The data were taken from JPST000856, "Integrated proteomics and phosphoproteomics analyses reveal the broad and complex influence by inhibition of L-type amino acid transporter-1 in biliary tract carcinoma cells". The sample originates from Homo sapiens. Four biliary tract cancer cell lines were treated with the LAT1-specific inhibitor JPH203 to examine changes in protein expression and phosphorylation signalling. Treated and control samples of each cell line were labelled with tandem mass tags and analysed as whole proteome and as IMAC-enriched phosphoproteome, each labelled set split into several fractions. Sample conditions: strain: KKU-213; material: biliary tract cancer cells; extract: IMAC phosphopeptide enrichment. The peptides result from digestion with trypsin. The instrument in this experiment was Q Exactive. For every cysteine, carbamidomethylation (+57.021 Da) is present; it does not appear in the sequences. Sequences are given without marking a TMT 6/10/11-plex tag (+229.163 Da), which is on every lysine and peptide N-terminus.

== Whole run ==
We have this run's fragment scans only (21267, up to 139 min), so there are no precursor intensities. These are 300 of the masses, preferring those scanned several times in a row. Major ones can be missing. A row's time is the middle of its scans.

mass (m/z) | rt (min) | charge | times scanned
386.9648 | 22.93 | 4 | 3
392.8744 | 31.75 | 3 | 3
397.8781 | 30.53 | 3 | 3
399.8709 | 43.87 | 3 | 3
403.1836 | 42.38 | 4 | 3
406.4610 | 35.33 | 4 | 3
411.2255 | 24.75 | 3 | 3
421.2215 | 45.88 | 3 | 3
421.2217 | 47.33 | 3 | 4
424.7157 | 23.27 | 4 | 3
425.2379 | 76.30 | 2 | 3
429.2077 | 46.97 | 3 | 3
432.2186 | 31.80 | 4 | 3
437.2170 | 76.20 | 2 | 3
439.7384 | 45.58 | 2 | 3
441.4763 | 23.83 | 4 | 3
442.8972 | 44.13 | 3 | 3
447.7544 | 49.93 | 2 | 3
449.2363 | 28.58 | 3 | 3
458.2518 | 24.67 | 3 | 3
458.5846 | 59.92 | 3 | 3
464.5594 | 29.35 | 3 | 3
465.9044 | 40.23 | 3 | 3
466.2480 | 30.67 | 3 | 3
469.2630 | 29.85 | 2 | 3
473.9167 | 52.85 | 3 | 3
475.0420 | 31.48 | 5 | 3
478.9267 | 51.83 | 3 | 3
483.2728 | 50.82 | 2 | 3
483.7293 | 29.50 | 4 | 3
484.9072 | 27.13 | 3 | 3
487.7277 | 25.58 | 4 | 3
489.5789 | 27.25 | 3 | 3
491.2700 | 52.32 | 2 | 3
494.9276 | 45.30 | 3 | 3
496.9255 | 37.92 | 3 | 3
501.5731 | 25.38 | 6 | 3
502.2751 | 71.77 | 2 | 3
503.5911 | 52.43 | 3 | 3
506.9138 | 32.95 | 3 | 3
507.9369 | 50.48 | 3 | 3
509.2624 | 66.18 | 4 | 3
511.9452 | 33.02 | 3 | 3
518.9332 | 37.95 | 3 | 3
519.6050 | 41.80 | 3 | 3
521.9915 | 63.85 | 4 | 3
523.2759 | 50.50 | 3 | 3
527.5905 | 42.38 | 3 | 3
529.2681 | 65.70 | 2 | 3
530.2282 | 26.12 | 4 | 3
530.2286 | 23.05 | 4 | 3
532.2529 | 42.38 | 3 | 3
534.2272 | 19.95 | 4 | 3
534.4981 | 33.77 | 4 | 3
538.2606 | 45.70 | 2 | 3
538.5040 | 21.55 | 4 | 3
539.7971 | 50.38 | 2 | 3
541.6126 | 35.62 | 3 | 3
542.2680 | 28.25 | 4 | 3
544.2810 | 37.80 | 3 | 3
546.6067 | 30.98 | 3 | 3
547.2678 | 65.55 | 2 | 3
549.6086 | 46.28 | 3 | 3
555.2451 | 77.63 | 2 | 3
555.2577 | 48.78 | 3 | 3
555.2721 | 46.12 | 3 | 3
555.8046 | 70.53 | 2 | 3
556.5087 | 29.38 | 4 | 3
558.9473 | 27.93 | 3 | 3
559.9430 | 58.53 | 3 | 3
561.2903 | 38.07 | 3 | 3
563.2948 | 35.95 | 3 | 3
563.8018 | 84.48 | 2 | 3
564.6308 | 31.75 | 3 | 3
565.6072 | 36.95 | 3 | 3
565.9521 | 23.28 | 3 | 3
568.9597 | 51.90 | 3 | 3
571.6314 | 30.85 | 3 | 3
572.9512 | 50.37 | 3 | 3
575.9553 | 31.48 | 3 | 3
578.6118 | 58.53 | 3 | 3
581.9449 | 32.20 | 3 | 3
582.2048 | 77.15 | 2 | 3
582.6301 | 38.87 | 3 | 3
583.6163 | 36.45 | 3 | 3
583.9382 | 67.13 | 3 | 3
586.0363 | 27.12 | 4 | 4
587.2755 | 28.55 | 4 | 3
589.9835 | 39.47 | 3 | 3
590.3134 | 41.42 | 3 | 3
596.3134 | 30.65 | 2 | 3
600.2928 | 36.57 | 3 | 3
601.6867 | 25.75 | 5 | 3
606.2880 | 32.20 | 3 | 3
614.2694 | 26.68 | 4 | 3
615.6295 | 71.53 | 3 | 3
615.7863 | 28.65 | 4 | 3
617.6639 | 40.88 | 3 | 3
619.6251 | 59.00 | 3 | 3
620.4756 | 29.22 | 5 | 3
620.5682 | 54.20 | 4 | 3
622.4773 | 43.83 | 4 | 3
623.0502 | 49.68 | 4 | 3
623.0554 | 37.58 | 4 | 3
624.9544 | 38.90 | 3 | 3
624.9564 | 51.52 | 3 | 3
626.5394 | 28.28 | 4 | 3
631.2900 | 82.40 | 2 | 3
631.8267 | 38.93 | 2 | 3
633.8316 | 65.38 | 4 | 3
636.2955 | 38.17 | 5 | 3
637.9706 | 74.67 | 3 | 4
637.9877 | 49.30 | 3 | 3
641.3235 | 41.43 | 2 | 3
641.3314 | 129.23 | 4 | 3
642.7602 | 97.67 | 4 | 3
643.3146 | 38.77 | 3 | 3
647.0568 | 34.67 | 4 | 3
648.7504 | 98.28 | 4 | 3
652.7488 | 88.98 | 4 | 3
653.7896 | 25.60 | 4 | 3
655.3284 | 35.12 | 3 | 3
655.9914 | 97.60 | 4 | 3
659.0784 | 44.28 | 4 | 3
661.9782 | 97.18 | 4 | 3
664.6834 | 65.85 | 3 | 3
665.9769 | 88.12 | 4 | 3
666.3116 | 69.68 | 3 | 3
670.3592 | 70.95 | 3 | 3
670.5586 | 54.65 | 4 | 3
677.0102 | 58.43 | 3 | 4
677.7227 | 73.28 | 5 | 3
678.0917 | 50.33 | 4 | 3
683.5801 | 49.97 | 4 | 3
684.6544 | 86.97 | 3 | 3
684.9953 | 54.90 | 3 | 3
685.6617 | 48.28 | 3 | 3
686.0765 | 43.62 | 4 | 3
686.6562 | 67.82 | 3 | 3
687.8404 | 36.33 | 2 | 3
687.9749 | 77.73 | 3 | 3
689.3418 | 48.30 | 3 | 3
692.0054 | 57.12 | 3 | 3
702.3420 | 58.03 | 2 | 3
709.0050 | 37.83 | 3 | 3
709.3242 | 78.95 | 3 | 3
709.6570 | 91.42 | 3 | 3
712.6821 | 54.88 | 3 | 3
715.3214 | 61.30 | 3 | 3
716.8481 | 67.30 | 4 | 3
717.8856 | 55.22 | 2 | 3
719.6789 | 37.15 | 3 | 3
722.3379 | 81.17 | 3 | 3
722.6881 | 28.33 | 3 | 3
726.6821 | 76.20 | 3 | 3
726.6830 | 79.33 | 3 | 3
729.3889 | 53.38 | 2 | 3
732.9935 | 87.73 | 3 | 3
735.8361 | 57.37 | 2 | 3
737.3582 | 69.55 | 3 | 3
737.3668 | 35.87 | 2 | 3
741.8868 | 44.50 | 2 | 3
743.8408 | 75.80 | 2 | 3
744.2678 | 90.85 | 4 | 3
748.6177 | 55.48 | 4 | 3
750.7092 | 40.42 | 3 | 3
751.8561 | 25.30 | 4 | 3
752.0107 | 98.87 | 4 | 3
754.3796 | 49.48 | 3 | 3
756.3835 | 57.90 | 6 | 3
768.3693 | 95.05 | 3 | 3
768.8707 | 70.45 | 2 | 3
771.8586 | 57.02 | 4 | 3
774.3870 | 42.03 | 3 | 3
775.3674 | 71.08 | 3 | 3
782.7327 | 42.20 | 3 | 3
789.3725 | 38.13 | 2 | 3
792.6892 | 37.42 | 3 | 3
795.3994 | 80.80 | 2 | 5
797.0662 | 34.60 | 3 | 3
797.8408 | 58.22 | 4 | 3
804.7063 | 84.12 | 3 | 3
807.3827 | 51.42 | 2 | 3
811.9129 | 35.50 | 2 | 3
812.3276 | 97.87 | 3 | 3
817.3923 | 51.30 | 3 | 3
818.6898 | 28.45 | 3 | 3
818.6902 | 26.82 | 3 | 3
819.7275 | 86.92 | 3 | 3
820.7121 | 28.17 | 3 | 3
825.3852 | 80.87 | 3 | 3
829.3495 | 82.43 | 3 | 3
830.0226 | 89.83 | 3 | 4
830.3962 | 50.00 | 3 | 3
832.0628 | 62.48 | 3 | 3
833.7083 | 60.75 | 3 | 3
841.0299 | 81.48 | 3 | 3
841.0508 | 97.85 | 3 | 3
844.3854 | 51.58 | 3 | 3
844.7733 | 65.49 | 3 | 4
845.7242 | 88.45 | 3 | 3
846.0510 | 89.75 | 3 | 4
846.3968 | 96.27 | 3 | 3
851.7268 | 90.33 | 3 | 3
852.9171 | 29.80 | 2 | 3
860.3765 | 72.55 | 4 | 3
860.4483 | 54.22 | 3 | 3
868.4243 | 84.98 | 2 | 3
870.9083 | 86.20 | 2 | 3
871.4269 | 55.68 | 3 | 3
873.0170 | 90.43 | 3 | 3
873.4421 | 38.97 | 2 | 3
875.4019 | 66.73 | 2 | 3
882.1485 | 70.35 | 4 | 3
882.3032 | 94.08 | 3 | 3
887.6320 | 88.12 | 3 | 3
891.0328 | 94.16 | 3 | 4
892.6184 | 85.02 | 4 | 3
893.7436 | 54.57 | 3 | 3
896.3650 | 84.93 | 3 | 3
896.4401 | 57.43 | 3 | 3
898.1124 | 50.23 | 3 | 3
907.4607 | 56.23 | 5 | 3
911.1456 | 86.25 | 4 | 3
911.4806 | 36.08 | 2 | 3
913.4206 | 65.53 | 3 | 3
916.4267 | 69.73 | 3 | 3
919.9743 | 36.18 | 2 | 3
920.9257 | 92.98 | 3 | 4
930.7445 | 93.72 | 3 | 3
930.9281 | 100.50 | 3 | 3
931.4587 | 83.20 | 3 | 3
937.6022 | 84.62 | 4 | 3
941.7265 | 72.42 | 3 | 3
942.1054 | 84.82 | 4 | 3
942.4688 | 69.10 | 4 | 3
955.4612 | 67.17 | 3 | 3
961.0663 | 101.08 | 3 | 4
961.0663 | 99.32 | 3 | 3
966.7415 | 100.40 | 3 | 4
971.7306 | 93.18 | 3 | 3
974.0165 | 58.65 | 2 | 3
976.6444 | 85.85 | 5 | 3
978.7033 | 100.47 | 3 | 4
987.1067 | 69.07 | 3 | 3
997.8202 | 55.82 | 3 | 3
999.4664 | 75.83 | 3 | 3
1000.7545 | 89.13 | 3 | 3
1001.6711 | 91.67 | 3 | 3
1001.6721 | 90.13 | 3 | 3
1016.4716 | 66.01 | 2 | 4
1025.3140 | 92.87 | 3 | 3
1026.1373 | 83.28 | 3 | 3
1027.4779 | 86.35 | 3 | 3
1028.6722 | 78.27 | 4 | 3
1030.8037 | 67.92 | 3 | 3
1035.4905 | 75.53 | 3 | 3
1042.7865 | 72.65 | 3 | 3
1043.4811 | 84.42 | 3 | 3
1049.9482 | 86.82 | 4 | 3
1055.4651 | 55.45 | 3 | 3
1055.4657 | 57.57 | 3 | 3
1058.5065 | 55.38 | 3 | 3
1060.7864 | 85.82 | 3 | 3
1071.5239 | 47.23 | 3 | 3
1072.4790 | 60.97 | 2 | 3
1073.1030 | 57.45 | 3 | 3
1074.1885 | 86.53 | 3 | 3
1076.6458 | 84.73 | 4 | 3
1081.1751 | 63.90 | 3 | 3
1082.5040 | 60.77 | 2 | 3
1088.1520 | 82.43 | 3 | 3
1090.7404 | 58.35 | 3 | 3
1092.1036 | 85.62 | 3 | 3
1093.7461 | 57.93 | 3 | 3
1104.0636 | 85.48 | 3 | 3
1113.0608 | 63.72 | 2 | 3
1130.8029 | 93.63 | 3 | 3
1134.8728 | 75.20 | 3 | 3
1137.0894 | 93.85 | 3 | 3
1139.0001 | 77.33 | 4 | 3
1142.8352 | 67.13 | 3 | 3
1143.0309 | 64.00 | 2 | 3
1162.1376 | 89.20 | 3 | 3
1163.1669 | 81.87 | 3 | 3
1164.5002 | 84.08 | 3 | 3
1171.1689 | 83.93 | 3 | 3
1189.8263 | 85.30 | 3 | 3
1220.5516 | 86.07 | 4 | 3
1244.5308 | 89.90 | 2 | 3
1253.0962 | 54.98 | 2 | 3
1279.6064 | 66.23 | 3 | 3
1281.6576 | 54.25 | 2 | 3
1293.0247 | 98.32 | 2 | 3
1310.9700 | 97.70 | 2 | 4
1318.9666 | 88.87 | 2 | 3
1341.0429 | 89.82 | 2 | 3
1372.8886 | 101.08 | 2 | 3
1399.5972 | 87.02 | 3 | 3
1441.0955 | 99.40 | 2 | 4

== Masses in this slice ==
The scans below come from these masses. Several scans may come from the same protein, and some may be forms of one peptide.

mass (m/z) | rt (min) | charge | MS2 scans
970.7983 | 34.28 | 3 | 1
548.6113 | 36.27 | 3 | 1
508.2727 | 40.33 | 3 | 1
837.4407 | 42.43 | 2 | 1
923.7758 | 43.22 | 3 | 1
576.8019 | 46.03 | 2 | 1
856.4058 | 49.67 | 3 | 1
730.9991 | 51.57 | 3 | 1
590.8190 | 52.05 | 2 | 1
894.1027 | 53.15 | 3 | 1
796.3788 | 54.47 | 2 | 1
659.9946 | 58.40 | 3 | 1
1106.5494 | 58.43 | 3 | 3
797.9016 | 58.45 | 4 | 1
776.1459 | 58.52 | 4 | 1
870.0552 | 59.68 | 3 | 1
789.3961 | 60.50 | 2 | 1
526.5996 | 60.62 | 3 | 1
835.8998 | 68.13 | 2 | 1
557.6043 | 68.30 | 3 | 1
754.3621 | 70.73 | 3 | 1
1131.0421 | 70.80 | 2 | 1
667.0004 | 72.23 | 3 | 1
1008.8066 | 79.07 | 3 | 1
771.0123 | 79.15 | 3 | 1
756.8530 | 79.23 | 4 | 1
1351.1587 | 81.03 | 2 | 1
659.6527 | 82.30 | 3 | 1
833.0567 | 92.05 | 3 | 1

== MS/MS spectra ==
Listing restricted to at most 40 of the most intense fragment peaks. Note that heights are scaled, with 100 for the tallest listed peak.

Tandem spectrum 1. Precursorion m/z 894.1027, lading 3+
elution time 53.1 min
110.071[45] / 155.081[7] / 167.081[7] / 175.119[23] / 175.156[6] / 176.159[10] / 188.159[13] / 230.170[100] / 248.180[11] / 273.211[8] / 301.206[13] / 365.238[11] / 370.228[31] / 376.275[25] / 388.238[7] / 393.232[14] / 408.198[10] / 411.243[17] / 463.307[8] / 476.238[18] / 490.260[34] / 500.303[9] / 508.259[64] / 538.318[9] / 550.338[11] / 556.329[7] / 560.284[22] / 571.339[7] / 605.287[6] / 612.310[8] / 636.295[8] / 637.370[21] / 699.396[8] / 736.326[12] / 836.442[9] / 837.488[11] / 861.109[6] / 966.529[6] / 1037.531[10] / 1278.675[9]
Peptide call: YN[+0.9840]T[+79.9663]EGRVSPSPSQESLSSSK as its M+1 isotope
ID confidence: probable
Fragment matches: 230.170 whole tag, 365.238 a1, 376.275 y1, 393.232 b1, 463.307 y2, 508.259 b2, 550.338 y3, 560.284 b8-H3PO4++, 637.370 y4, 837.488 y6, 861.109 precursor-H3PO4+++, 966.529 y7, 1037.531 y18-H3PO4++, 1278.675 y10

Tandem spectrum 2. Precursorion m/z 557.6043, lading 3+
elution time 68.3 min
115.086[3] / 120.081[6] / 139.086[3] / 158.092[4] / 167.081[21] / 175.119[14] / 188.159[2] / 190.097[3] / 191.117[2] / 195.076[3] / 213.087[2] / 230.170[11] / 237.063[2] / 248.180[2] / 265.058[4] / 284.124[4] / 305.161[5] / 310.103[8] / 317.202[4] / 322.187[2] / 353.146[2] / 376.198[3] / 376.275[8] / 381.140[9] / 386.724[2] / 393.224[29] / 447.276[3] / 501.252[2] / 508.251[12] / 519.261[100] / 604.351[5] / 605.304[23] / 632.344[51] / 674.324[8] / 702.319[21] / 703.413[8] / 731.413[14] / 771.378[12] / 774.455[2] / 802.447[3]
Peptide call: SSDLVAPS[+79.9663]PDAFR
ID confidence: secure
Fragment matches: 120.081 F immonium, 158.092 y1-NH3, 175.119 y1, 213.087 internal PD, 230.170 whole tag, 237.063 internal PS[+79.9663]-CO, 265.058 internal PS[+79.9663], 284.124 internal PDA, 305.161 y2-NH3, 317.202 b1, 322.187 y2, 376.198 y3-NH3, 393.224 y3, 501.252 b3-H2O, 508.251 y4, 519.261 b3, 604.351 a4, 605.304 y5, 632.344 b4, 674.324 y6-H3PO4, 703.413 a5, 731.413 b5, 771.378 y7-H3PO4, 774.455 a6, 802.447 b6

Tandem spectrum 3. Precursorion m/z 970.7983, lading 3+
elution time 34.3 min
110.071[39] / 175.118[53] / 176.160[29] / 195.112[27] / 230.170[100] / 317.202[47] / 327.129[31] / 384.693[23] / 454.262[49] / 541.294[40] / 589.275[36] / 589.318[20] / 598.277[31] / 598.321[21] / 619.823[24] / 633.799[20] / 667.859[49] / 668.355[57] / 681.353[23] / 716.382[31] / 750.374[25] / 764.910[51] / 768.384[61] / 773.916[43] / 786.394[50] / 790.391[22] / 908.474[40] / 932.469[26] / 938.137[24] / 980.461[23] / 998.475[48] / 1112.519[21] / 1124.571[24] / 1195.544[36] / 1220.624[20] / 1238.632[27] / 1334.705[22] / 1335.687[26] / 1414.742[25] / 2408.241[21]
Peptide call: SHSGTSPDNTAPPPPPPRPQPSHS[+79.9663]R
ID confidence: uncertain
Other candidates: SHSGTSPDNTAPPPPPPRPQPS[+79.9663]HSR [uncertain]
The site of the modification is ambiguous.
Fragment matches (top candidate): 110.071 H immonium, 175.118 y1, 195.112 internal PP, 230.170 whole tag, 317.202 b1, 327.129 internal PDN, 384.693 b6-H2O++, 454.262 b2, 541.294 b3, 598.277 b10-H2O++, 598.321 b4, 633.799 b11-H2O++, 667.859 y12-H3PO4++, 668.355 y12-H3PO4++ isotope, 681.353 b5-H2O, 716.382 y13-H3PO4++, 764.910 y14-H3PO4++, 768.384 b6-H2O, 786.394 b6, 790.391 y7-H3PO4, 938.137 precursor-H3PO4+++, 980.461 b8-H2O, 998.475 b8, 1112.519 b9, 1124.571 b20++, 1195.544 b10-H2O, 1334.705 y12-H3PO4

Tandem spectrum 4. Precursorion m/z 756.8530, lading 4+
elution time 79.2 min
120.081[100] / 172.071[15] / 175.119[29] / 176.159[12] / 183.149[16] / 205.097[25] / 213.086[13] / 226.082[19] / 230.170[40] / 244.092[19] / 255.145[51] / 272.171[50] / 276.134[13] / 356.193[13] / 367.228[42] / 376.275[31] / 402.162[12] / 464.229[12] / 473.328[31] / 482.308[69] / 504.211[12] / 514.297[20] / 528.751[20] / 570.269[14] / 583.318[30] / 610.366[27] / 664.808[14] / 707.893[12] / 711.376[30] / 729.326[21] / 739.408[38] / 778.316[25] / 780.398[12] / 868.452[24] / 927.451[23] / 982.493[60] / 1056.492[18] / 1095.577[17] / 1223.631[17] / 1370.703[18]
Peptide call: HFS[+79.9663]QSEETGNEVFGALNEEQPLPR
ID confidence: probable
Other candidates: HFSQS[+79.9663]EETGNEVFGALNEEQPLPR [outside chance]
The site of the modification is ambiguous.
Fragment matches (top candidate): 120.081 F immonium, 172.071 internal GN, 175.119 y1, 205.097 internal FG, 226.082 internal NE-H2O, 230.170 whole tag, 244.092 internal NE, 255.145 y2-NH3, 272.171 y2, 276.134 internal FGA, 356.193 b4-H3PO4++, 367.228 b1, 402.162 internal ETGN, 464.229 b6-H3PO4++, 482.308 y4, 504.211 b6-H2O++, 514.297 b2, 528.751 b7-H3PO4++, 583.318 b3-H3PO4, 610.366 y5, 664.808 b10-H3PO4++, 711.376 b4-H3PO4, 729.326 b11-H3PO4++, 739.408 y6, 778.316 b11++, 868.452 y7, 927.451 b6-H3PO4, 982.493 y8, 1056.492 b7-H3PO4, 1095.577 y9, 1223.631 y11, 1370.703 y12

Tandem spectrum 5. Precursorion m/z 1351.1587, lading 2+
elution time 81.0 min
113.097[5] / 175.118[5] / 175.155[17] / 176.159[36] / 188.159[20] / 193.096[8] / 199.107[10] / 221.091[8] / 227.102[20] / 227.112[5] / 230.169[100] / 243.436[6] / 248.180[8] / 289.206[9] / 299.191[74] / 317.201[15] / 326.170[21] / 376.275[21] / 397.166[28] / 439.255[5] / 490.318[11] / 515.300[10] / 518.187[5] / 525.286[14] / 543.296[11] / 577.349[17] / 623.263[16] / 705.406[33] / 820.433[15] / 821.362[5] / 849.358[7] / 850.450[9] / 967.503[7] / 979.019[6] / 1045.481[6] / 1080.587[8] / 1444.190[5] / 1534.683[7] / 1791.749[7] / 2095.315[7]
Peptide call: S[+79.9663]PEPEVLSTQEDLFDQSNK
ID confidence: secure
Fragment matches: 230.169 whole tag, 326.170 internal PEV, 376.275 y1, 397.166 b1, 439.255 internal PEVL, 490.318 y2, 525.286 b3-H3PO4, 577.349 y3, 623.263 b3, 705.406 y4, 820.433 y5, 821.362 a5, 849.358 b5, 850.450 b6-H3PO4, 967.503 y6, 1080.587 y7

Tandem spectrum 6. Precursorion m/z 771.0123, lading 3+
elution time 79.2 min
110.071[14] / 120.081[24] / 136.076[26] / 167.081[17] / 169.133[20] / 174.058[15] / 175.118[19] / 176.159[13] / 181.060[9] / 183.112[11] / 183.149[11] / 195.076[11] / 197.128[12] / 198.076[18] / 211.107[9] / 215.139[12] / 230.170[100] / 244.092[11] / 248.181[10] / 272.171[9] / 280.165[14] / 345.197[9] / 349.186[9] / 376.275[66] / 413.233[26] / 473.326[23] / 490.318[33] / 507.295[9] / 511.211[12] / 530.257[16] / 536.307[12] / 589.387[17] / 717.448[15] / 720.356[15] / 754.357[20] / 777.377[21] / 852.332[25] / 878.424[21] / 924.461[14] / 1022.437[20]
Peptide call: NS[+79.9663]PEDLGLSLTGDS[+79.9663]CK
ID confidence: probable
Fragment matches: 230.170 whole tag, 376.275 y1, 413.233 b2-H3PO4, 511.211 b2, 536.307 y2, 720.356 y4-H3PO4, 754.357 b5-H3PO4, 777.377 y5-H3PO4, 852.332 b5, 878.424 y6-H3PO4, 924.461 b7-H3PO4, 1022.437 b7

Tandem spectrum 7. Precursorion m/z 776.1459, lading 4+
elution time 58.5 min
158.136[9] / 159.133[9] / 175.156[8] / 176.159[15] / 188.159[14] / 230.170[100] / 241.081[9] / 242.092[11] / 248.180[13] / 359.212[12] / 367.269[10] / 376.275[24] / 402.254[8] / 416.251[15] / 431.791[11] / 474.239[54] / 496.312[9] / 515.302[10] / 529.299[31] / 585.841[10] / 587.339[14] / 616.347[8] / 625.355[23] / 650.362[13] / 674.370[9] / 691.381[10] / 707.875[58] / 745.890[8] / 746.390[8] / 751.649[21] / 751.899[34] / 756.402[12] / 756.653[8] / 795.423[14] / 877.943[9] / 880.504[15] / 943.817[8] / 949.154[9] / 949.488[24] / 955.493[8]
Peptide call: EDKPEIEDVGS[+79.9663]DEEEEKK
ID confidence: secure
Fragment matches: 230.170 whole tag, 359.212 b1, 367.269 y2++, 376.275 y1, 416.251 b3++, 431.791 y3++, 474.239 b2, 496.312 y4++, 529.299 b5++, 585.841 b6++, 616.347 y6-H2O++, 625.355 y6++, 650.362 b7++, 707.875 b8++, 745.890 y9-H3PO4++, 746.390 y9-H3PO4++ isotope, 751.649 precursor-H3PO4++++, 751.899 precursor-H3PO4++++ isotope, 795.423 y10-H3PO4++, 877.943 b12-H3PO4++

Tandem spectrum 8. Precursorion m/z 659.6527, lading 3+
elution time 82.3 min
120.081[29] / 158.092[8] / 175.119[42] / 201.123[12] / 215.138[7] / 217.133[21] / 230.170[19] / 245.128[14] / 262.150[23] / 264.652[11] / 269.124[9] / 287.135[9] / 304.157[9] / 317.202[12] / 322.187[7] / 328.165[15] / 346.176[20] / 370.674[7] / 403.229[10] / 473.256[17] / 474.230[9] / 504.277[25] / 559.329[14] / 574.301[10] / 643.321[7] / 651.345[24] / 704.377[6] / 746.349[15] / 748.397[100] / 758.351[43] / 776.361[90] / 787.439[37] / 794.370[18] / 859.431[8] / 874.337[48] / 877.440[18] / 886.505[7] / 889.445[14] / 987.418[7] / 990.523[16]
Peptide call: SS[+79.9663]STSDILEPFTVER
ID confidence: uncertain
Other candidates: SSS[+79.9663]TSDILEPFTVER [outside chance]; SSST[+79.9663]SDILEPFTVER [outside chance]; SSSTS[+79.9663]DILEPFTVER [outside chance]
The site of the modification is ambiguous.
Fragment matches (top candidate): 120.081 F immonium, 158.092 y1-NH3, 175.119 y1, 201.123 internal TV, 217.133 internal PF-CO, 230.170 whole tag, 245.128 internal PF, 287.135 y2-NH3, 304.157 y2, 317.202 b1, 328.165 internal PFT-H2O, 346.176 internal PFT, 403.229 y3, 473.256 b3-H3PO4, 504.277 y4, 574.301 b4-H3PO4, 651.345 y5, 748.397 y6, 776.361 b6-H3PO4, 859.431 y7-H2O, 874.337 b6, 877.440 y7, 889.445 b7-H3PO4, 987.418 b7, 990.523 y8

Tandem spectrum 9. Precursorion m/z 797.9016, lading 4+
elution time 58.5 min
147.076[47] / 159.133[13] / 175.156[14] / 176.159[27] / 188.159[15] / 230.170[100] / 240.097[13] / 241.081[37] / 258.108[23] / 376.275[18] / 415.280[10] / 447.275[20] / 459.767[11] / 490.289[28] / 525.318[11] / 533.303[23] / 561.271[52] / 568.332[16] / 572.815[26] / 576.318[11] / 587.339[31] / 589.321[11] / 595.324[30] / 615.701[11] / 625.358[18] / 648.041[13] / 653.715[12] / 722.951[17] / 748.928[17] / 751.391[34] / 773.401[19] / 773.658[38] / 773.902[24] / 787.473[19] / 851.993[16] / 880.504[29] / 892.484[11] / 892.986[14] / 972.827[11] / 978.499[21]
Compared with scan 7, this peptide measures about 87.02 Da heavier. The peaks in common include scan 7's y1 and y6++. Shifted by that mass, divided by the ion's charge: scan 7's b2 to 561.271 (b3 here), b3++ to 459.767 (b4++ here), b5++ to 572.815 (b6++ here), b8++ to 751.391 (b9++ here).
Peptide call: SEDKPEIEDVGS[+79.9663]DEEEEKK
ID confidence: probable
Fragment matches: 230.170 whole tag, 376.275 y1, 459.767 b4++, 561.271 b3, 572.815 b6++, 625.358 y6++, 751.391 b9++, 773.401 precursor-H3PO4++++, 773.658 precursor-H3PO4++++ isotope, 773.902 precursor-H3PO4++++ 2nd isotope

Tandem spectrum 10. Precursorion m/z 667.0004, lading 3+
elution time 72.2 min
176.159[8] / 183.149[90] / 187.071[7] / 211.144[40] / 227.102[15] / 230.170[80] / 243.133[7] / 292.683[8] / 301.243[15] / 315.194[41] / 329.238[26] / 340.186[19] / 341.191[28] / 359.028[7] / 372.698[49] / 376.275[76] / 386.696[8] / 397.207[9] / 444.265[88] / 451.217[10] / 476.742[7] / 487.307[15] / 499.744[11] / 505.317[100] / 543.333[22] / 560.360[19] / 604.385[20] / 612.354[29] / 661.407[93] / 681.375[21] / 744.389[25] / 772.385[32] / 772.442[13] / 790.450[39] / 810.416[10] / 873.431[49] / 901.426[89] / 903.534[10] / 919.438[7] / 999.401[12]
Peptide call: VDVS[+79.9663]CEPLEGVEK
ID confidence: secure
Fragment matches: 183.149 internal PL-CO, 187.071 internal EG, 211.144 internal PL, 227.102 internal EP, 230.170 whole tag, 243.133 internal LE, 301.243 a1, 329.238 b1, 340.186 internal EPL, 376.275 y1, 397.207 internal PLEG, 444.265 b2, 487.307 y2-H2O, 505.317 y2, 543.333 b3, 604.385 y3, 612.354 b4-H3PO4, 661.407 y4, 772.385 b5-H3PO4, 772.442 y5-H2O, 790.450 y5, 901.426 b6-H3PO4, 903.534 y6, 999.401 b6

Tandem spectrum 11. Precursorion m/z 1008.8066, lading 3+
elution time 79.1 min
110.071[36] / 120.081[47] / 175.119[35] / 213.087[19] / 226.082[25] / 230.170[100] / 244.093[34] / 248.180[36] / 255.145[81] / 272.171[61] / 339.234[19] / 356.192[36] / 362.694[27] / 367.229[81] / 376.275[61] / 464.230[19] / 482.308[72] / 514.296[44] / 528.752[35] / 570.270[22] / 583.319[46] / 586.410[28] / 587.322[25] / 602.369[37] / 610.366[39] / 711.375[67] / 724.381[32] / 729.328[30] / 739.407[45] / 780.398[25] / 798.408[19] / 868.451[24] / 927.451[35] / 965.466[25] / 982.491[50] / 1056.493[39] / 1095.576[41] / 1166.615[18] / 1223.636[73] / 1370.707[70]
The same neutral mass as scan 4, at another charge and at about the same time. Shared peaks include that scan's y4, y5, y6, y7, y8, y9, y11 and y12.
Peptide call: HFS[+79.9663]QSEETGNEVFGALNEEQPLPR
ID confidence: probable
Other candidates: HFSQS[+79.9663]EETGNEVFGALNEEQPLPR [outside chance]
The site of the modification is ambiguous.
Fragment matches (top candidate): 110.071 H immonium, 120.081 F immonium, 175.119 y1, 226.082 internal NE-H2O, 230.170 whole tag, 244.093 internal NE, 255.145 y2-NH3, 272.171 y2, 339.234 a1, 356.192 b4-H3PO4++, 367.229 b1, 464.230 b6-H3PO4++, 482.308 y4, 514.296 b2, 528.752 b7-H3PO4++, 583.319 b3-H3PO4, 610.366 y5, 711.375 b4-H3PO4, 729.328 b11-H3PO4++, 739.407 y6, 798.408 b5-H3PO4, 868.451 y7, 927.451 b6-H3PO4, 965.466 y8-NH3, 982.491 y8, 1056.493 b7-H3PO4, 1095.576 y9, 1166.615 y10, 1223.636 y11, 1370.707 y12

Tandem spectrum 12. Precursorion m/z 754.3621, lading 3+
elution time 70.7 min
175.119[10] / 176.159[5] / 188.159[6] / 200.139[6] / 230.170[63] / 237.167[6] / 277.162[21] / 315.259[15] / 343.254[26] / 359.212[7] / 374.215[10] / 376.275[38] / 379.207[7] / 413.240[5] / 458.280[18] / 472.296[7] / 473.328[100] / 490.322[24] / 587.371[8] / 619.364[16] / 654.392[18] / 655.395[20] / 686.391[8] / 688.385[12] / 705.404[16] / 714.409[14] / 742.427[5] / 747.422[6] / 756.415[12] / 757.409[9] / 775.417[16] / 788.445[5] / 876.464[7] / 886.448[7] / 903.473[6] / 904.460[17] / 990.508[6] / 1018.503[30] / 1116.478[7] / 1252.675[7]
Peptide call: LFES[+79.9663]SENIEDSNNPK
ID confidence: uncertain
Other candidates: LFESS[+79.9663]ENIEDSNNPK [uncertain]
The site of the modification is ambiguous.
Fragment matches (top candidate): 230.170 whole tag, 237.167 y2++, 315.259 a1, 343.254 b1, 376.275 y1, 473.328 y2, 490.322 b2, 587.371 y3, 619.364 b3, 688.385 b4-H3PO4, 775.417 b5-H3PO4, 788.445 y5, 886.448 y6-NH3, 903.473 y6, 904.460 b6-H3PO4, 1018.503 b7-H3PO4, 1116.478 b7

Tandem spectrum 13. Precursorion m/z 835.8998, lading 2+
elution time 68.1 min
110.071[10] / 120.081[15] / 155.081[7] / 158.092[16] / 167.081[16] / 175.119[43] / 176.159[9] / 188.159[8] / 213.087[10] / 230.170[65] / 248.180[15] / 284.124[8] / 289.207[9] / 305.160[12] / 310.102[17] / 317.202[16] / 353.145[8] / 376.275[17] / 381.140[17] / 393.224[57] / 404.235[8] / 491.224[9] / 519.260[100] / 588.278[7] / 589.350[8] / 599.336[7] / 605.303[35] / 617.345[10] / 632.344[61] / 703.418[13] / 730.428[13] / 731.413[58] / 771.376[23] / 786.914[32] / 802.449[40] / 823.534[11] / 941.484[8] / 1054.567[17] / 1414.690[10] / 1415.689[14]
The same neutral mass as scan 2, in a different charge state and at about the same time. Recurring here: scan 2's b1, b3, b4, b5, b6, y1, y3 and y5.
Peptide call: SSDLVAPS[+79.9663]PDAFR
ID confidence: secure
Fragment matches: 120.081 F immonium, 158.092 y1-NH3, 175.119 y1, 213.087 internal PD, 230.170 whole tag, 284.124 internal PDA, 289.207 a1, 305.160 y2-NH3, 317.202 b1, 393.224 y3, 404.235 b2, 491.224 y4-NH3, 519.260 b3, 588.278 y5-NH3, 605.303 y5, 632.344 b4, 703.418 a5, 731.413 b5, 771.376 y7-H3PO4, 786.914 precursor-H3PO4++, 802.449 b6, 941.484 y9-H3PO4, 1054.567 y10-H3PO4

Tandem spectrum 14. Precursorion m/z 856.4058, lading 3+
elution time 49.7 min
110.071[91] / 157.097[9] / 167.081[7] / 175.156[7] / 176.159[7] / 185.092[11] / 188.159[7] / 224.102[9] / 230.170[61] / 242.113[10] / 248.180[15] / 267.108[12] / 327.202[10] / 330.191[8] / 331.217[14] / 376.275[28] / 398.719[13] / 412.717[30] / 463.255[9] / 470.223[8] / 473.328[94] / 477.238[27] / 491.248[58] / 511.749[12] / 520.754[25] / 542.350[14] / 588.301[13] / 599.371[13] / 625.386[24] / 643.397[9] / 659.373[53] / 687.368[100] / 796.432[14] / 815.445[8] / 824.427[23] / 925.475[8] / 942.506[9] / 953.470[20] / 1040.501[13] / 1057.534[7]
Peptide call: TCPVHESPSGIDTSETS[+79.9663]PK
ID confidence: probable
Fragment matches: 110.071 H immonium, 157.097 internal SP-CO, 167.081 internal SP-H2O, 185.092 internal SP, 224.102 internal PSG-H2O, 230.170 whole tag, 242.113 internal PSG, 267.108 internal HE, 331.217 b1, 376.275 y1, 412.717 b5++, 463.255 a2, 470.223 y6-H2O++, 473.328 y2, 477.238 b6++, 491.248 b2, 511.749 b7-H2O++, 520.754 b7++, 542.350 y3-H3PO4, 588.301 b3, 643.397 y4-H3PO4, 659.373 a4, 687.368 b4, 796.432 a5, 824.427 b5, 925.475 a6, 953.470 b6, 1040.501 b7

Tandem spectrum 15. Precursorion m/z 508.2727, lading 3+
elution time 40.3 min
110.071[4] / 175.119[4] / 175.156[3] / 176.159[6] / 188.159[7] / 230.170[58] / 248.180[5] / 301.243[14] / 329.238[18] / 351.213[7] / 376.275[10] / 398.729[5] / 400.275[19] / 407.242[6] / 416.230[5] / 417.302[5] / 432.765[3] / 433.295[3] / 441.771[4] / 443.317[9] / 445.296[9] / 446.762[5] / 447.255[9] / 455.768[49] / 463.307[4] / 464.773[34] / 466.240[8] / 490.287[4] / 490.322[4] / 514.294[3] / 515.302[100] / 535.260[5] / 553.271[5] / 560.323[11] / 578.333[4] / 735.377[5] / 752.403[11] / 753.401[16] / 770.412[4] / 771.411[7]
Peptide call: VADPPRDS[+79.9663]K
ID confidence: secure
Fragment matches: 230.170 whole tag, 301.243 a1, 329.238 b1, 351.213 internal PPR, 376.275 y1, 400.275 b2, 407.242 y5-H3PO4++, 445.296 y2-H3PO4, 455.768 y6-H3PO4++, 466.240 internal DPPR, 515.302 b3, 553.271 y7-H2O++, 560.323 y3-H3PO4

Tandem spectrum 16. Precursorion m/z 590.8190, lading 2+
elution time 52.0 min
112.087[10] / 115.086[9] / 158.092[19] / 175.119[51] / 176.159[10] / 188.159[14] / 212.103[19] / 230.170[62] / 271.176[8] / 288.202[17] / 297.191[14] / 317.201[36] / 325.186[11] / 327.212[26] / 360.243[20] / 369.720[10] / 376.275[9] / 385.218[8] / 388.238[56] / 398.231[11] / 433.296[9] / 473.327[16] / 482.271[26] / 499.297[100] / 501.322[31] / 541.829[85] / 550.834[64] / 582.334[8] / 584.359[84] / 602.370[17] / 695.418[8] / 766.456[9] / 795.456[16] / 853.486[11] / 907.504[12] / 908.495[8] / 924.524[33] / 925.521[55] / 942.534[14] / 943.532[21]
Peptide call: SAIT[+79.9663]PGGLR
ID confidence: secure
Fragment matches: 112.087 R-NH3 immonium, 158.092 y1-NH3, 175.119 y1, 212.103 internal PGG, 230.170 whole tag, 271.176 y2-NH3, 288.202 y2, 317.201 b1, 325.186 internal PGGL, 327.212 y3-H2O, 360.243 a2, 385.218 y4-NH3, 388.238 b2, 473.327 a3, 482.271 y5-NH3, 499.297 y5, 501.322 b3, 541.829 precursor-H3PO4++, 582.334 y6-H3PO4, 584.359 b4-H3PO4, 695.418 y7-H3PO4, 766.456 y8-H3PO4, 795.456 b7-H3PO4

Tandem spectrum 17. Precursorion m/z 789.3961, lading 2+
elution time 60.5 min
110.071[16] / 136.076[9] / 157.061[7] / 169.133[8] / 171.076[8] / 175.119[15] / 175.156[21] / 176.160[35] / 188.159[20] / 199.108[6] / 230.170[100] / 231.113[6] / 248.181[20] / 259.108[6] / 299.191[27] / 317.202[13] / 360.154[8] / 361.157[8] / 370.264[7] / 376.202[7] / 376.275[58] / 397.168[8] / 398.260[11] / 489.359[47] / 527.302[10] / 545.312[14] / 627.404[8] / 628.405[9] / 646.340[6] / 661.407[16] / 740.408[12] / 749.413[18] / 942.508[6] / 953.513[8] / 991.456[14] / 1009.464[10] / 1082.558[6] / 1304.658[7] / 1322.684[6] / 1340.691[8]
Peptide call: S[+79.9663]VEYEGDLK
ID confidence: secure
Fragment matches: 136.076 Y immonium, 230.170 whole tag, 376.275 y1, 397.168 b1, 398.260 b2-H3PO4, 489.359 y2, 527.302 b3-H3PO4, 661.407 y4, 740.408 precursor-H3PO4++, 953.513 y6, 991.456 b7-H3PO4, 1082.558 y7

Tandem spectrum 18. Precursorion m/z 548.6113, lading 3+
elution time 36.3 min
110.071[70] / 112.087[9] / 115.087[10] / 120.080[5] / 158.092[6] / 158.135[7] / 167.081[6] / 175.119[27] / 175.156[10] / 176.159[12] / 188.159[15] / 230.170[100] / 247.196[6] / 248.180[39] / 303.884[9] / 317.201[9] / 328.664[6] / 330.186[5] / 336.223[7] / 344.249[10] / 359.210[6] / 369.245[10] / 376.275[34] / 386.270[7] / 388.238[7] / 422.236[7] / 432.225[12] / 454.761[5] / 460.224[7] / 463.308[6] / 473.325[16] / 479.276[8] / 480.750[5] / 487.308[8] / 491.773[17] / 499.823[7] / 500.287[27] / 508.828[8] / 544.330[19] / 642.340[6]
Peptide call: SAVGHEY[+79.9663]QSK
ID confidence: probable
Fragment matches: 110.071 H immonium, 230.170 whole tag, 317.201 b1, 376.275 y1, 388.238 b2, 463.308 y2, 487.308 b3, 544.330 b4

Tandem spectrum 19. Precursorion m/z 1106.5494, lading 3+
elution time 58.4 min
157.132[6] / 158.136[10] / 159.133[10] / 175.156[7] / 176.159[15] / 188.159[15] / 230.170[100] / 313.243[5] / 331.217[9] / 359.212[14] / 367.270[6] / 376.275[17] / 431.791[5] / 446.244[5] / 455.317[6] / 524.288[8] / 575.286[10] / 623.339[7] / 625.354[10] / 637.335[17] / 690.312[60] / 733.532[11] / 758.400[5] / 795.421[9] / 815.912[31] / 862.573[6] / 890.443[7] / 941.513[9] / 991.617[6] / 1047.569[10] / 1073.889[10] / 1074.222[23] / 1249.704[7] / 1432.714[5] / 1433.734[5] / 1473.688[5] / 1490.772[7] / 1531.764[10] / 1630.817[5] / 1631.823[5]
Compared with scan 9, the neutral mass is about 129.05 Da heavier. Recurring here: that scan's y1 and y6++. Shifted by that mass, divided by the ion's charge: that scan's b3 to 690.312 (b4 here), b4++ to 524.288 (b5++ here), b6++ to 637.335 (b7++ here), b9++ to 815.912 (b10++ here).
Peptide call: ESEDKPEIEDVGS[+79.9663]DEEEEKK
ID confidence: secure
Fragment matches: 230.170 whole tag, 331.217 a1, 359.212 b1, 367.270 y2++, 376.275 y1, 431.791 y3++, 446.244 b2, 455.317 internal KP, 524.288 b5++, 575.286 b3, 625.354 y6++, 637.335 b7++, 690.312 b4, 733.532 y2, 758.400 b9++, 795.421 y10-H3PO4++, 815.912 b10++, 862.573 y3, 991.617 y4, 1047.569 b5, 1073.889 precursor-H3PO4+++, 1074.222 precursor-H3PO4+++ isotope, 1249.704 y6, 1490.772 y9-H3PO4, 1630.817 b10, 1631.823 b10 isotope

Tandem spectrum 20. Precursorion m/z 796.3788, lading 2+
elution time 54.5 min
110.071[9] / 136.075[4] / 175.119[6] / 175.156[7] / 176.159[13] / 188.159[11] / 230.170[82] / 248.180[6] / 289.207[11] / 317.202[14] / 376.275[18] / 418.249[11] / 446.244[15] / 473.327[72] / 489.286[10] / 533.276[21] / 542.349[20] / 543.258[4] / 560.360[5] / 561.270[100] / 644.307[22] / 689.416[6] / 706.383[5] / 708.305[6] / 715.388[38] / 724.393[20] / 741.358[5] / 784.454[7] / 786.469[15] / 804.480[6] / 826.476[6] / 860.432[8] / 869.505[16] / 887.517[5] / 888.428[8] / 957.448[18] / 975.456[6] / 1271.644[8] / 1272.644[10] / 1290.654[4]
Peptide call: SEDM[+15.9949]PFS[+79.9663]PK
ID confidence: secure
Fragment matches: 230.170 whole tag, 289.207 a1, 317.202 b1, 376.275 y1, 418.249 a2, 446.244 b2, 473.327 y2, 533.276 a3, 542.349 y3-H3PO4, 543.258 b3-H2O, 561.270 b3, 644.307 b4-CH4SO, 689.416 y4-H3PO4, 708.305 b4, 741.358 b5-CH4SO, 786.469 y5-H3PO4, 888.428 b6-CH4SO

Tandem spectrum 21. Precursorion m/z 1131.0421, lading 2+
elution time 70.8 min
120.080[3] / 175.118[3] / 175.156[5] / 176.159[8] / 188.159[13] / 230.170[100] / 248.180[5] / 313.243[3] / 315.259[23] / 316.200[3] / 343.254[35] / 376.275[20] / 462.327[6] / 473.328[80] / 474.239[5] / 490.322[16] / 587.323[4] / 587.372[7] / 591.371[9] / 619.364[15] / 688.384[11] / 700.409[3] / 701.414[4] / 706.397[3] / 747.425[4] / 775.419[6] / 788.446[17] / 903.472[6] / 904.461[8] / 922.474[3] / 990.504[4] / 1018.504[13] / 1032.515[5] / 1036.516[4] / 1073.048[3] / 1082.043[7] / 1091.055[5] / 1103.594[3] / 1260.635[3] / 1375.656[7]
Peptide call: LFESS[+79.9663]ENIEDSNNPK
ID confidence: probable
Other candidates: LFES[+79.9663]SENIEDSNNPK [outside chance]
The site of the modification is ambiguous.
Fragment matches (top candidate): 120.080 F immonium, 230.170 whole tag, 315.259 a1, 343.254 b1, 376.275 y1, 462.327 a2, 473.328 y2, 490.322 b2, 587.372 y3, 591.371 a3, 619.364 b3, 688.384 b4-H2O, 701.414 y4, 706.397 b4, 775.419 b5-H3PO4, 788.446 y5, 903.472 y6, 904.461 b6-H3PO4, 1018.504 b7-H3PO4, 1032.515 y7, 1082.043 precursor-H3PO4++, 1260.635 b9-H3PO4, 1375.656 b10-H3PO4

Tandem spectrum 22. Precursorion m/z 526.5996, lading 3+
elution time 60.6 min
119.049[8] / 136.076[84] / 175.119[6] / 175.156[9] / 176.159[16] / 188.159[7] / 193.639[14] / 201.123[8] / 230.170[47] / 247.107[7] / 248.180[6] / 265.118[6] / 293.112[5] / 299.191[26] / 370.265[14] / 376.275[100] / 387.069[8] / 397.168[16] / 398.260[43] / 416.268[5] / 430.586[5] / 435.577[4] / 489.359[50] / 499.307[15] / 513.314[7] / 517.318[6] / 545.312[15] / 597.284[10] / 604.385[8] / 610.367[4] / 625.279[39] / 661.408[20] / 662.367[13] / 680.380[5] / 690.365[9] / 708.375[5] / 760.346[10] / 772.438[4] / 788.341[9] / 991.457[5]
The same neutral mass as scan 17, at another charge and at about the same time. Recurring here: that scan's b1, y1, y2 and y4.
Peptide call: S[+79.9663]VEYEGDLK
ID confidence: secure
Fragment matches: 136.076 Y immonium, 230.170 whole tag, 265.118 internal EY-CO, 293.112 internal EY, 376.275 y1, 397.168 b1, 398.260 b2-H3PO4, 489.359 y2, 597.284 a3, 604.385 y3, 625.279 b3, 661.408 y4, 690.365 b4-H3PO4, 760.346 a4, 772.438 y5-H2O, 788.341 b4, 991.457 b7-H3PO4

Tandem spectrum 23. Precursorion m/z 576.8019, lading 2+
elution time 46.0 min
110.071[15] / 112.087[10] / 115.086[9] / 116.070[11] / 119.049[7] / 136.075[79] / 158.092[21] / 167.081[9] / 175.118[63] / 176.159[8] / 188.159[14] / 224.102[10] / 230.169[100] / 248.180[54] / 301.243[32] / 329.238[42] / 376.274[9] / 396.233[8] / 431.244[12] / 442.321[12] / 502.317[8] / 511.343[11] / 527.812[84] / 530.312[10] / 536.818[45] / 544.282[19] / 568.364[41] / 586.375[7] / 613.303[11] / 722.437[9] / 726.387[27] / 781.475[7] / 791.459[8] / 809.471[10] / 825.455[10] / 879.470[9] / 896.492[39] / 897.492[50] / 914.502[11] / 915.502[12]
Peptide call: VLS[+79.9663]GPGSAR
ID confidence: secure
Fragment matches: 112.087 R-NH3 immonium, 158.092 y1-NH3, 175.118 y1, 230.169 whole tag, 301.243 a1, 329.238 b1, 442.321 b2, 511.343 b3-H3PO4, 527.812 precursor-H3PO4++, 544.282 y6, 568.364 b4-H3PO4, 613.303 y7-H3PO4, 722.437 b6-H3PO4, 726.387 y8-H3PO4, 809.471 b7-H3PO4

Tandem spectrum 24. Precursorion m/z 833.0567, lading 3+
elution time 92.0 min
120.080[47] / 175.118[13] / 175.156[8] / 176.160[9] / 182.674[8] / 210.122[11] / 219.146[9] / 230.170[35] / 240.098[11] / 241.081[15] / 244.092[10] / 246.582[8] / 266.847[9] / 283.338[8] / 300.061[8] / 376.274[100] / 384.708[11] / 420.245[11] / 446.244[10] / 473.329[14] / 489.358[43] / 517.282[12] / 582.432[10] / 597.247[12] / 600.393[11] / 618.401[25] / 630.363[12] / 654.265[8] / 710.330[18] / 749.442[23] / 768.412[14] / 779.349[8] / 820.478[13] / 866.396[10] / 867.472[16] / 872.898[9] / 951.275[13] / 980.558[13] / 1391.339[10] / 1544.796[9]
Peptide call: SEALS[+79.9663]S[+79.9663]VLDQEEAMEIK
ID confidence: probable
Fragment matches: 230.170 whole tag, 244.092 internal DQ, 376.274 y1, 446.244 b2, 489.358 y2, 517.282 b3, 600.393 y3-H2O, 618.401 y3, 630.363 b4, 749.442 y4, 779.349 b5-H2O, 820.478 y5

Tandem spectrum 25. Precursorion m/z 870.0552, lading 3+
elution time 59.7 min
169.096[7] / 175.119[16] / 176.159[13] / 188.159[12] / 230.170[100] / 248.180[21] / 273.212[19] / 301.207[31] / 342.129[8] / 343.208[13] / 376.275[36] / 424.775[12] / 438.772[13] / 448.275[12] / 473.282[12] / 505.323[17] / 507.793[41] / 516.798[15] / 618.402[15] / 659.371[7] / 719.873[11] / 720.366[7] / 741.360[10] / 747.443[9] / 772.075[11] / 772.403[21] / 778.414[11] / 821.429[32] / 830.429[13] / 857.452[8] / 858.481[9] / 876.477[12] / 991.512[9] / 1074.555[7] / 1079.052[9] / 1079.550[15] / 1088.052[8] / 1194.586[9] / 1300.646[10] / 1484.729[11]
Peptide call: ASKMS[+79.9663]S[+79.9663]PET[+79.9663]DEEIEK
ID confidence: probable
Fragment matches: 230.170 whole tag, 273.212 a1, 301.207 b1, 376.275 y1, 438.772 b4++, 473.282 b5-H3PO4++, 618.402 y3, 747.443 y4, 858.481 y5-H2O, 991.512 y6, 1074.555 y7-H3PO4, 1300.646 y9-H3PO4

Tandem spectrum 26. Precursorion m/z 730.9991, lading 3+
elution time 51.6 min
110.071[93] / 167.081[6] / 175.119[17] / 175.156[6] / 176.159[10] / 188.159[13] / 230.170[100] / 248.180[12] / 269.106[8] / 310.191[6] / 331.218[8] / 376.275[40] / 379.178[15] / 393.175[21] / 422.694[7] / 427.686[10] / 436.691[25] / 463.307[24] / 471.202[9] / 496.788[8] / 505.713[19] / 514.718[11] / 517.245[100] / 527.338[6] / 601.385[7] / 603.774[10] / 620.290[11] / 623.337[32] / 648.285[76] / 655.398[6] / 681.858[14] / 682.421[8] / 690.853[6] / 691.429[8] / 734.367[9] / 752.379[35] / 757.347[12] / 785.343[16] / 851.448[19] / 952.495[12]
Peptide call: DGDMHSS[+79.9663]SLTVECSK
ID confidence: uncertain
Other candidates: DGDMHS[+79.9663]SSLTVECSK [uncertain]; DGDMHSSS[+79.9663]LTVECSK [outside chance]
The site of the modification is ambiguous.
Fragment matches (top candidate): 110.071 H immonium, 230.170 whole tag, 269.106 internal MH, 376.275 y1, 393.175 b5++, 427.686 b6-H2O++, 436.691 b6++, 463.307 y2, 471.202 b7-H3PO4++, 514.718 b8-H3PO4++, 517.245 b3, 620.290 a4, 623.337 y3, 648.285 b4, 734.367 y4-H2O, 752.379 y4, 757.347 a5, 785.343 b5, 851.448 y5, 952.495 y6

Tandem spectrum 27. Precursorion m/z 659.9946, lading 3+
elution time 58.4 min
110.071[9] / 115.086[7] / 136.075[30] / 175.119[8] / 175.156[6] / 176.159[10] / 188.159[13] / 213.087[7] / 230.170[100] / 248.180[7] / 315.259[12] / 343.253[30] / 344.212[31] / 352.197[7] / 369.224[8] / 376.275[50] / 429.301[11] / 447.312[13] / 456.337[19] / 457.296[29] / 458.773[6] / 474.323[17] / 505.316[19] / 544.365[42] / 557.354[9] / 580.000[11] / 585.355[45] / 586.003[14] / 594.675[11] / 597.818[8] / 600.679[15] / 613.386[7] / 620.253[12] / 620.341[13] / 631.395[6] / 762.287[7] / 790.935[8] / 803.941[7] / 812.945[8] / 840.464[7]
Peptide call: LIT[+79.9663]S[+79.9663]EEERSPAK
ID confidence: uncertain
Other candidates: LITS[+79.9663]EEERS[+79.9663]PAK [outside chance]; LIT[+79.9663]SEEERS[+79.9663]PAK [outside chance]
The site of the modification is ambiguous.
Fragment matches (top candidate): 230.170 whole tag, 315.259 a1, 343.253 b1, 376.275 y1, 429.301 y2-H2O, 447.312 y2, 456.337 b2, 458.773 y6++, 544.365 y3, 613.386 y4-H2O, 631.395 y4

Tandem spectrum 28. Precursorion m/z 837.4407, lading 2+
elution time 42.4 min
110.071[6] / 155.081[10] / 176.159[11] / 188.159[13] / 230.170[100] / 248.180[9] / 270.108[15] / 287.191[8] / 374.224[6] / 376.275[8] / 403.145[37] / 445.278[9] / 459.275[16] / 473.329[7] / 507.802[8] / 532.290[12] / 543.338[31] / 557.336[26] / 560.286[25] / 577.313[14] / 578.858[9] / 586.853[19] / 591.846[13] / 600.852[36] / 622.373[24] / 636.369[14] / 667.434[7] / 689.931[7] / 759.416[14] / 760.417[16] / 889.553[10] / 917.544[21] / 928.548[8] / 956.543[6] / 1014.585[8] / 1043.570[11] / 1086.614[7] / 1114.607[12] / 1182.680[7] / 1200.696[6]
Peptide call: GSGEKPVSAPGDD
ID confidence: secure
Fragment matches: 230.170 whole tag, 270.108 internal PGD, 287.191 b1, 374.224 b2, 403.145 y4, 507.802 b6++, 532.290 a4, 557.336 b7++, 560.286 b4, 591.846 b8-H2O++, 600.852 b8++, 636.369 b9++, 889.553 a5, 917.544 b5, 1182.680 b8-H2O, 1200.696 b8

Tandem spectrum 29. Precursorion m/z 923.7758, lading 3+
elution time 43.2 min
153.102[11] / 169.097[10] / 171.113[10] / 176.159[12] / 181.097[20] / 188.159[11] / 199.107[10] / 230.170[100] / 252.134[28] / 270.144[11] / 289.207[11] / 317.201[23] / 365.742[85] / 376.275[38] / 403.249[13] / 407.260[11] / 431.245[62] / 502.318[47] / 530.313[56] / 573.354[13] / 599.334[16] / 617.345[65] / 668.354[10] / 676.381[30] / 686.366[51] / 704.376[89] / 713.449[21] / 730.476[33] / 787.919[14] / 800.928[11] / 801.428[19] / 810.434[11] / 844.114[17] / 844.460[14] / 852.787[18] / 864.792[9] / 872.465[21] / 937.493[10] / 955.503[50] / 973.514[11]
Peptide call: SNVSSPATPTASSSS[+79.9663]STT[+79.9663]PTRK
ID confidence: outside chance
Other candidates: SNVSSPATPTASS[+79.9663]SSSTT[+79.9663]PTRK [outside chance]; SNVSSPATPT[+79.9663]ASSSSSTT[+79.9663]PTRK [outside chance]; SNVSSPATPTAS[+79.9663]SSSSTT[+79.9663]PTRK [outside chance]
The site of the modification is ambiguous.
Fragment matches (top candidate): 169.097 internal PA, 171.113 internal TP-CO, 181.097 internal TP-H2O, 199.107 internal TP, 230.170 whole tag, 252.134 internal PAT-H2O, 270.144 internal PAT, 289.207 a1, 317.201 b1, 365.742 y4++, 376.275 y1, 403.249 a2, 407.260 y5-H3PO4++, 431.245 b2, 502.318 a3, 530.313 b3, 599.334 b4-H2O, 617.345 b4, 676.381 a5, 686.366 b5-H2O, 704.376 b5, 713.449 y4-NH3, 730.476 y4, 801.428 b6, 872.465 b7, 955.503 b8-H2O, 973.514 b8

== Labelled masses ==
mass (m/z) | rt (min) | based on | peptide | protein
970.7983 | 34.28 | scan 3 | SHSGTSPDNTAPPPPPPRPQPSHS[+79.9663]R (site uncertain) | REPS1
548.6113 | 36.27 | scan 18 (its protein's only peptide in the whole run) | SAVGHEY[+79.9663]QSK | CTTN (rests on one peptide)
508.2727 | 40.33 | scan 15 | VADPPRDS[+79.9663]K | SLC1A5
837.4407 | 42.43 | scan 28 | GSGEKPVSAPGDD | TP53BP1
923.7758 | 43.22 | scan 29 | SNVSSPATPTASSSS[+79.9663]STT[+79.9663]PTRK (only a guess) | TP53BP1, if the peptide is right
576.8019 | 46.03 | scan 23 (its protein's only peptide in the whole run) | VLS[+79.9663]GPGSAR | CARD10 (rests on one peptide)
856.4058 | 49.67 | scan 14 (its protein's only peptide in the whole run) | TCPVHESPSGIDTSETS[+79.9663]PK | GON4L (rests on one peptide)
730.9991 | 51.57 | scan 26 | DGDMHSS[+79.9663]SLTVECSK (site uncertain) | TP53BP1
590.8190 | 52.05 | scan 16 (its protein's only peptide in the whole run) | SAIT[+79.9663]PGGLR | SHMT2 (rests on one peptide)
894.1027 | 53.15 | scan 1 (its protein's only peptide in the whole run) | YN[+0.9840]T[+79.9663]EGRVSPSPSQESLSSSK as its M+1 isotope | WDR44 (rests on one peptide)
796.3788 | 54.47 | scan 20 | SEDM[+15.9949]PFS[+79.9663]PK | TP53BP1
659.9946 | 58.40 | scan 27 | LIT[+79.9663]S[+79.9663]EEERSPAK (site uncertain) | TP53BP1
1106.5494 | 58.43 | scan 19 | ESEDKPEIEDVGS[+79.9663]DEEEEKK | HSP90AA1
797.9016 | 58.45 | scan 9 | SEDKPEIEDVGS[+79.9663]DEEEEKK | HSP90AA1
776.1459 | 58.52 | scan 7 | EDKPEIEDVGS[+79.9663]DEEEEKK | HSP90AA1
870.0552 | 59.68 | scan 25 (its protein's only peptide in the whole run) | ASKMS[+79.9663]S[+79.9663]PET[+79.9663]DEEIEK | ABRAXAS1 (rests on one peptide)
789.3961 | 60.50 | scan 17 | S[+79.9663]VEYEGDLK | TP53BP1
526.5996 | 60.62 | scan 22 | S[+79.9663]VEYEGDLK | TP53BP1
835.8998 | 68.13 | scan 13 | SSDLVAPS[+79.9663]PDAFR | TP53BP1
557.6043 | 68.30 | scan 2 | SSDLVAPS[+79.9663]PDAFR | TP53BP1
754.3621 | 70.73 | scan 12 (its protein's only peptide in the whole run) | LFES[+79.9663]SENIEDSNNPK (site uncertain) | EVI2B (rests on one peptide)
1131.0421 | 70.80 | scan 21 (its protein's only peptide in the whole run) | LFESS[+79.9663]ENIEDSNNPK (site uncertain) | EVI2B (rests on one peptide)
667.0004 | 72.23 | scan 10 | VDVS[+79.9663]CEPLEGVEK | TP53BP1
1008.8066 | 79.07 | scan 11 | HFS[+79.9663]QSEETGNEVFGALNEEQPLPR (site uncertain) | RALGAPA1
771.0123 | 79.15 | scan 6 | NS[+79.9663]PEDLGLSLTGDS[+79.9663]CK | TP53BP1
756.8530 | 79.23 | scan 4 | HFS[+79.9663]QSEETGNEVFGALNEEQPLPR (site uncertain) | RALGAPA1
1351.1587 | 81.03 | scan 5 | S[+79.9663]PEPEVLSTQEDLFDQSNK | TP53BP1
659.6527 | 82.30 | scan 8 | SS[+79.9663]STSDILEPFTVER (site uncertain) | RALGAPA1
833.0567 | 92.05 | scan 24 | SEALS[+79.9663]S[+79.9663]VLDQEEAMEIK | TP53BP1

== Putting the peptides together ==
- Scans 2, 5, 6, 10, 13, 17, 20, 22, 24, 26, 27 and 28: 10 peptides of TP53-binding protein 1 (TP53BP1, Q12888). These scans cover residues 259-267, 294-312, 359-371, 477-491, 499-514, 635-651, 768-780, 809-817, 1201-1213 and 1670-1681 of its 1972 residues. Scan 29 may belong here too.
- Scans 4, 8 and 11: 2 peptides of Ral GTPase-activating protein subunit alpha-1 (RALGAPA1, Q6GYQ0). These scans cover residues 771-809 of its 2036 residues.
- Scans 7, 9 and 19: 3 peptides of Heat shock protein HSP 90-alpha (HSP90AA1, P07900). These scans cover residues 251-270 of its 732 residues.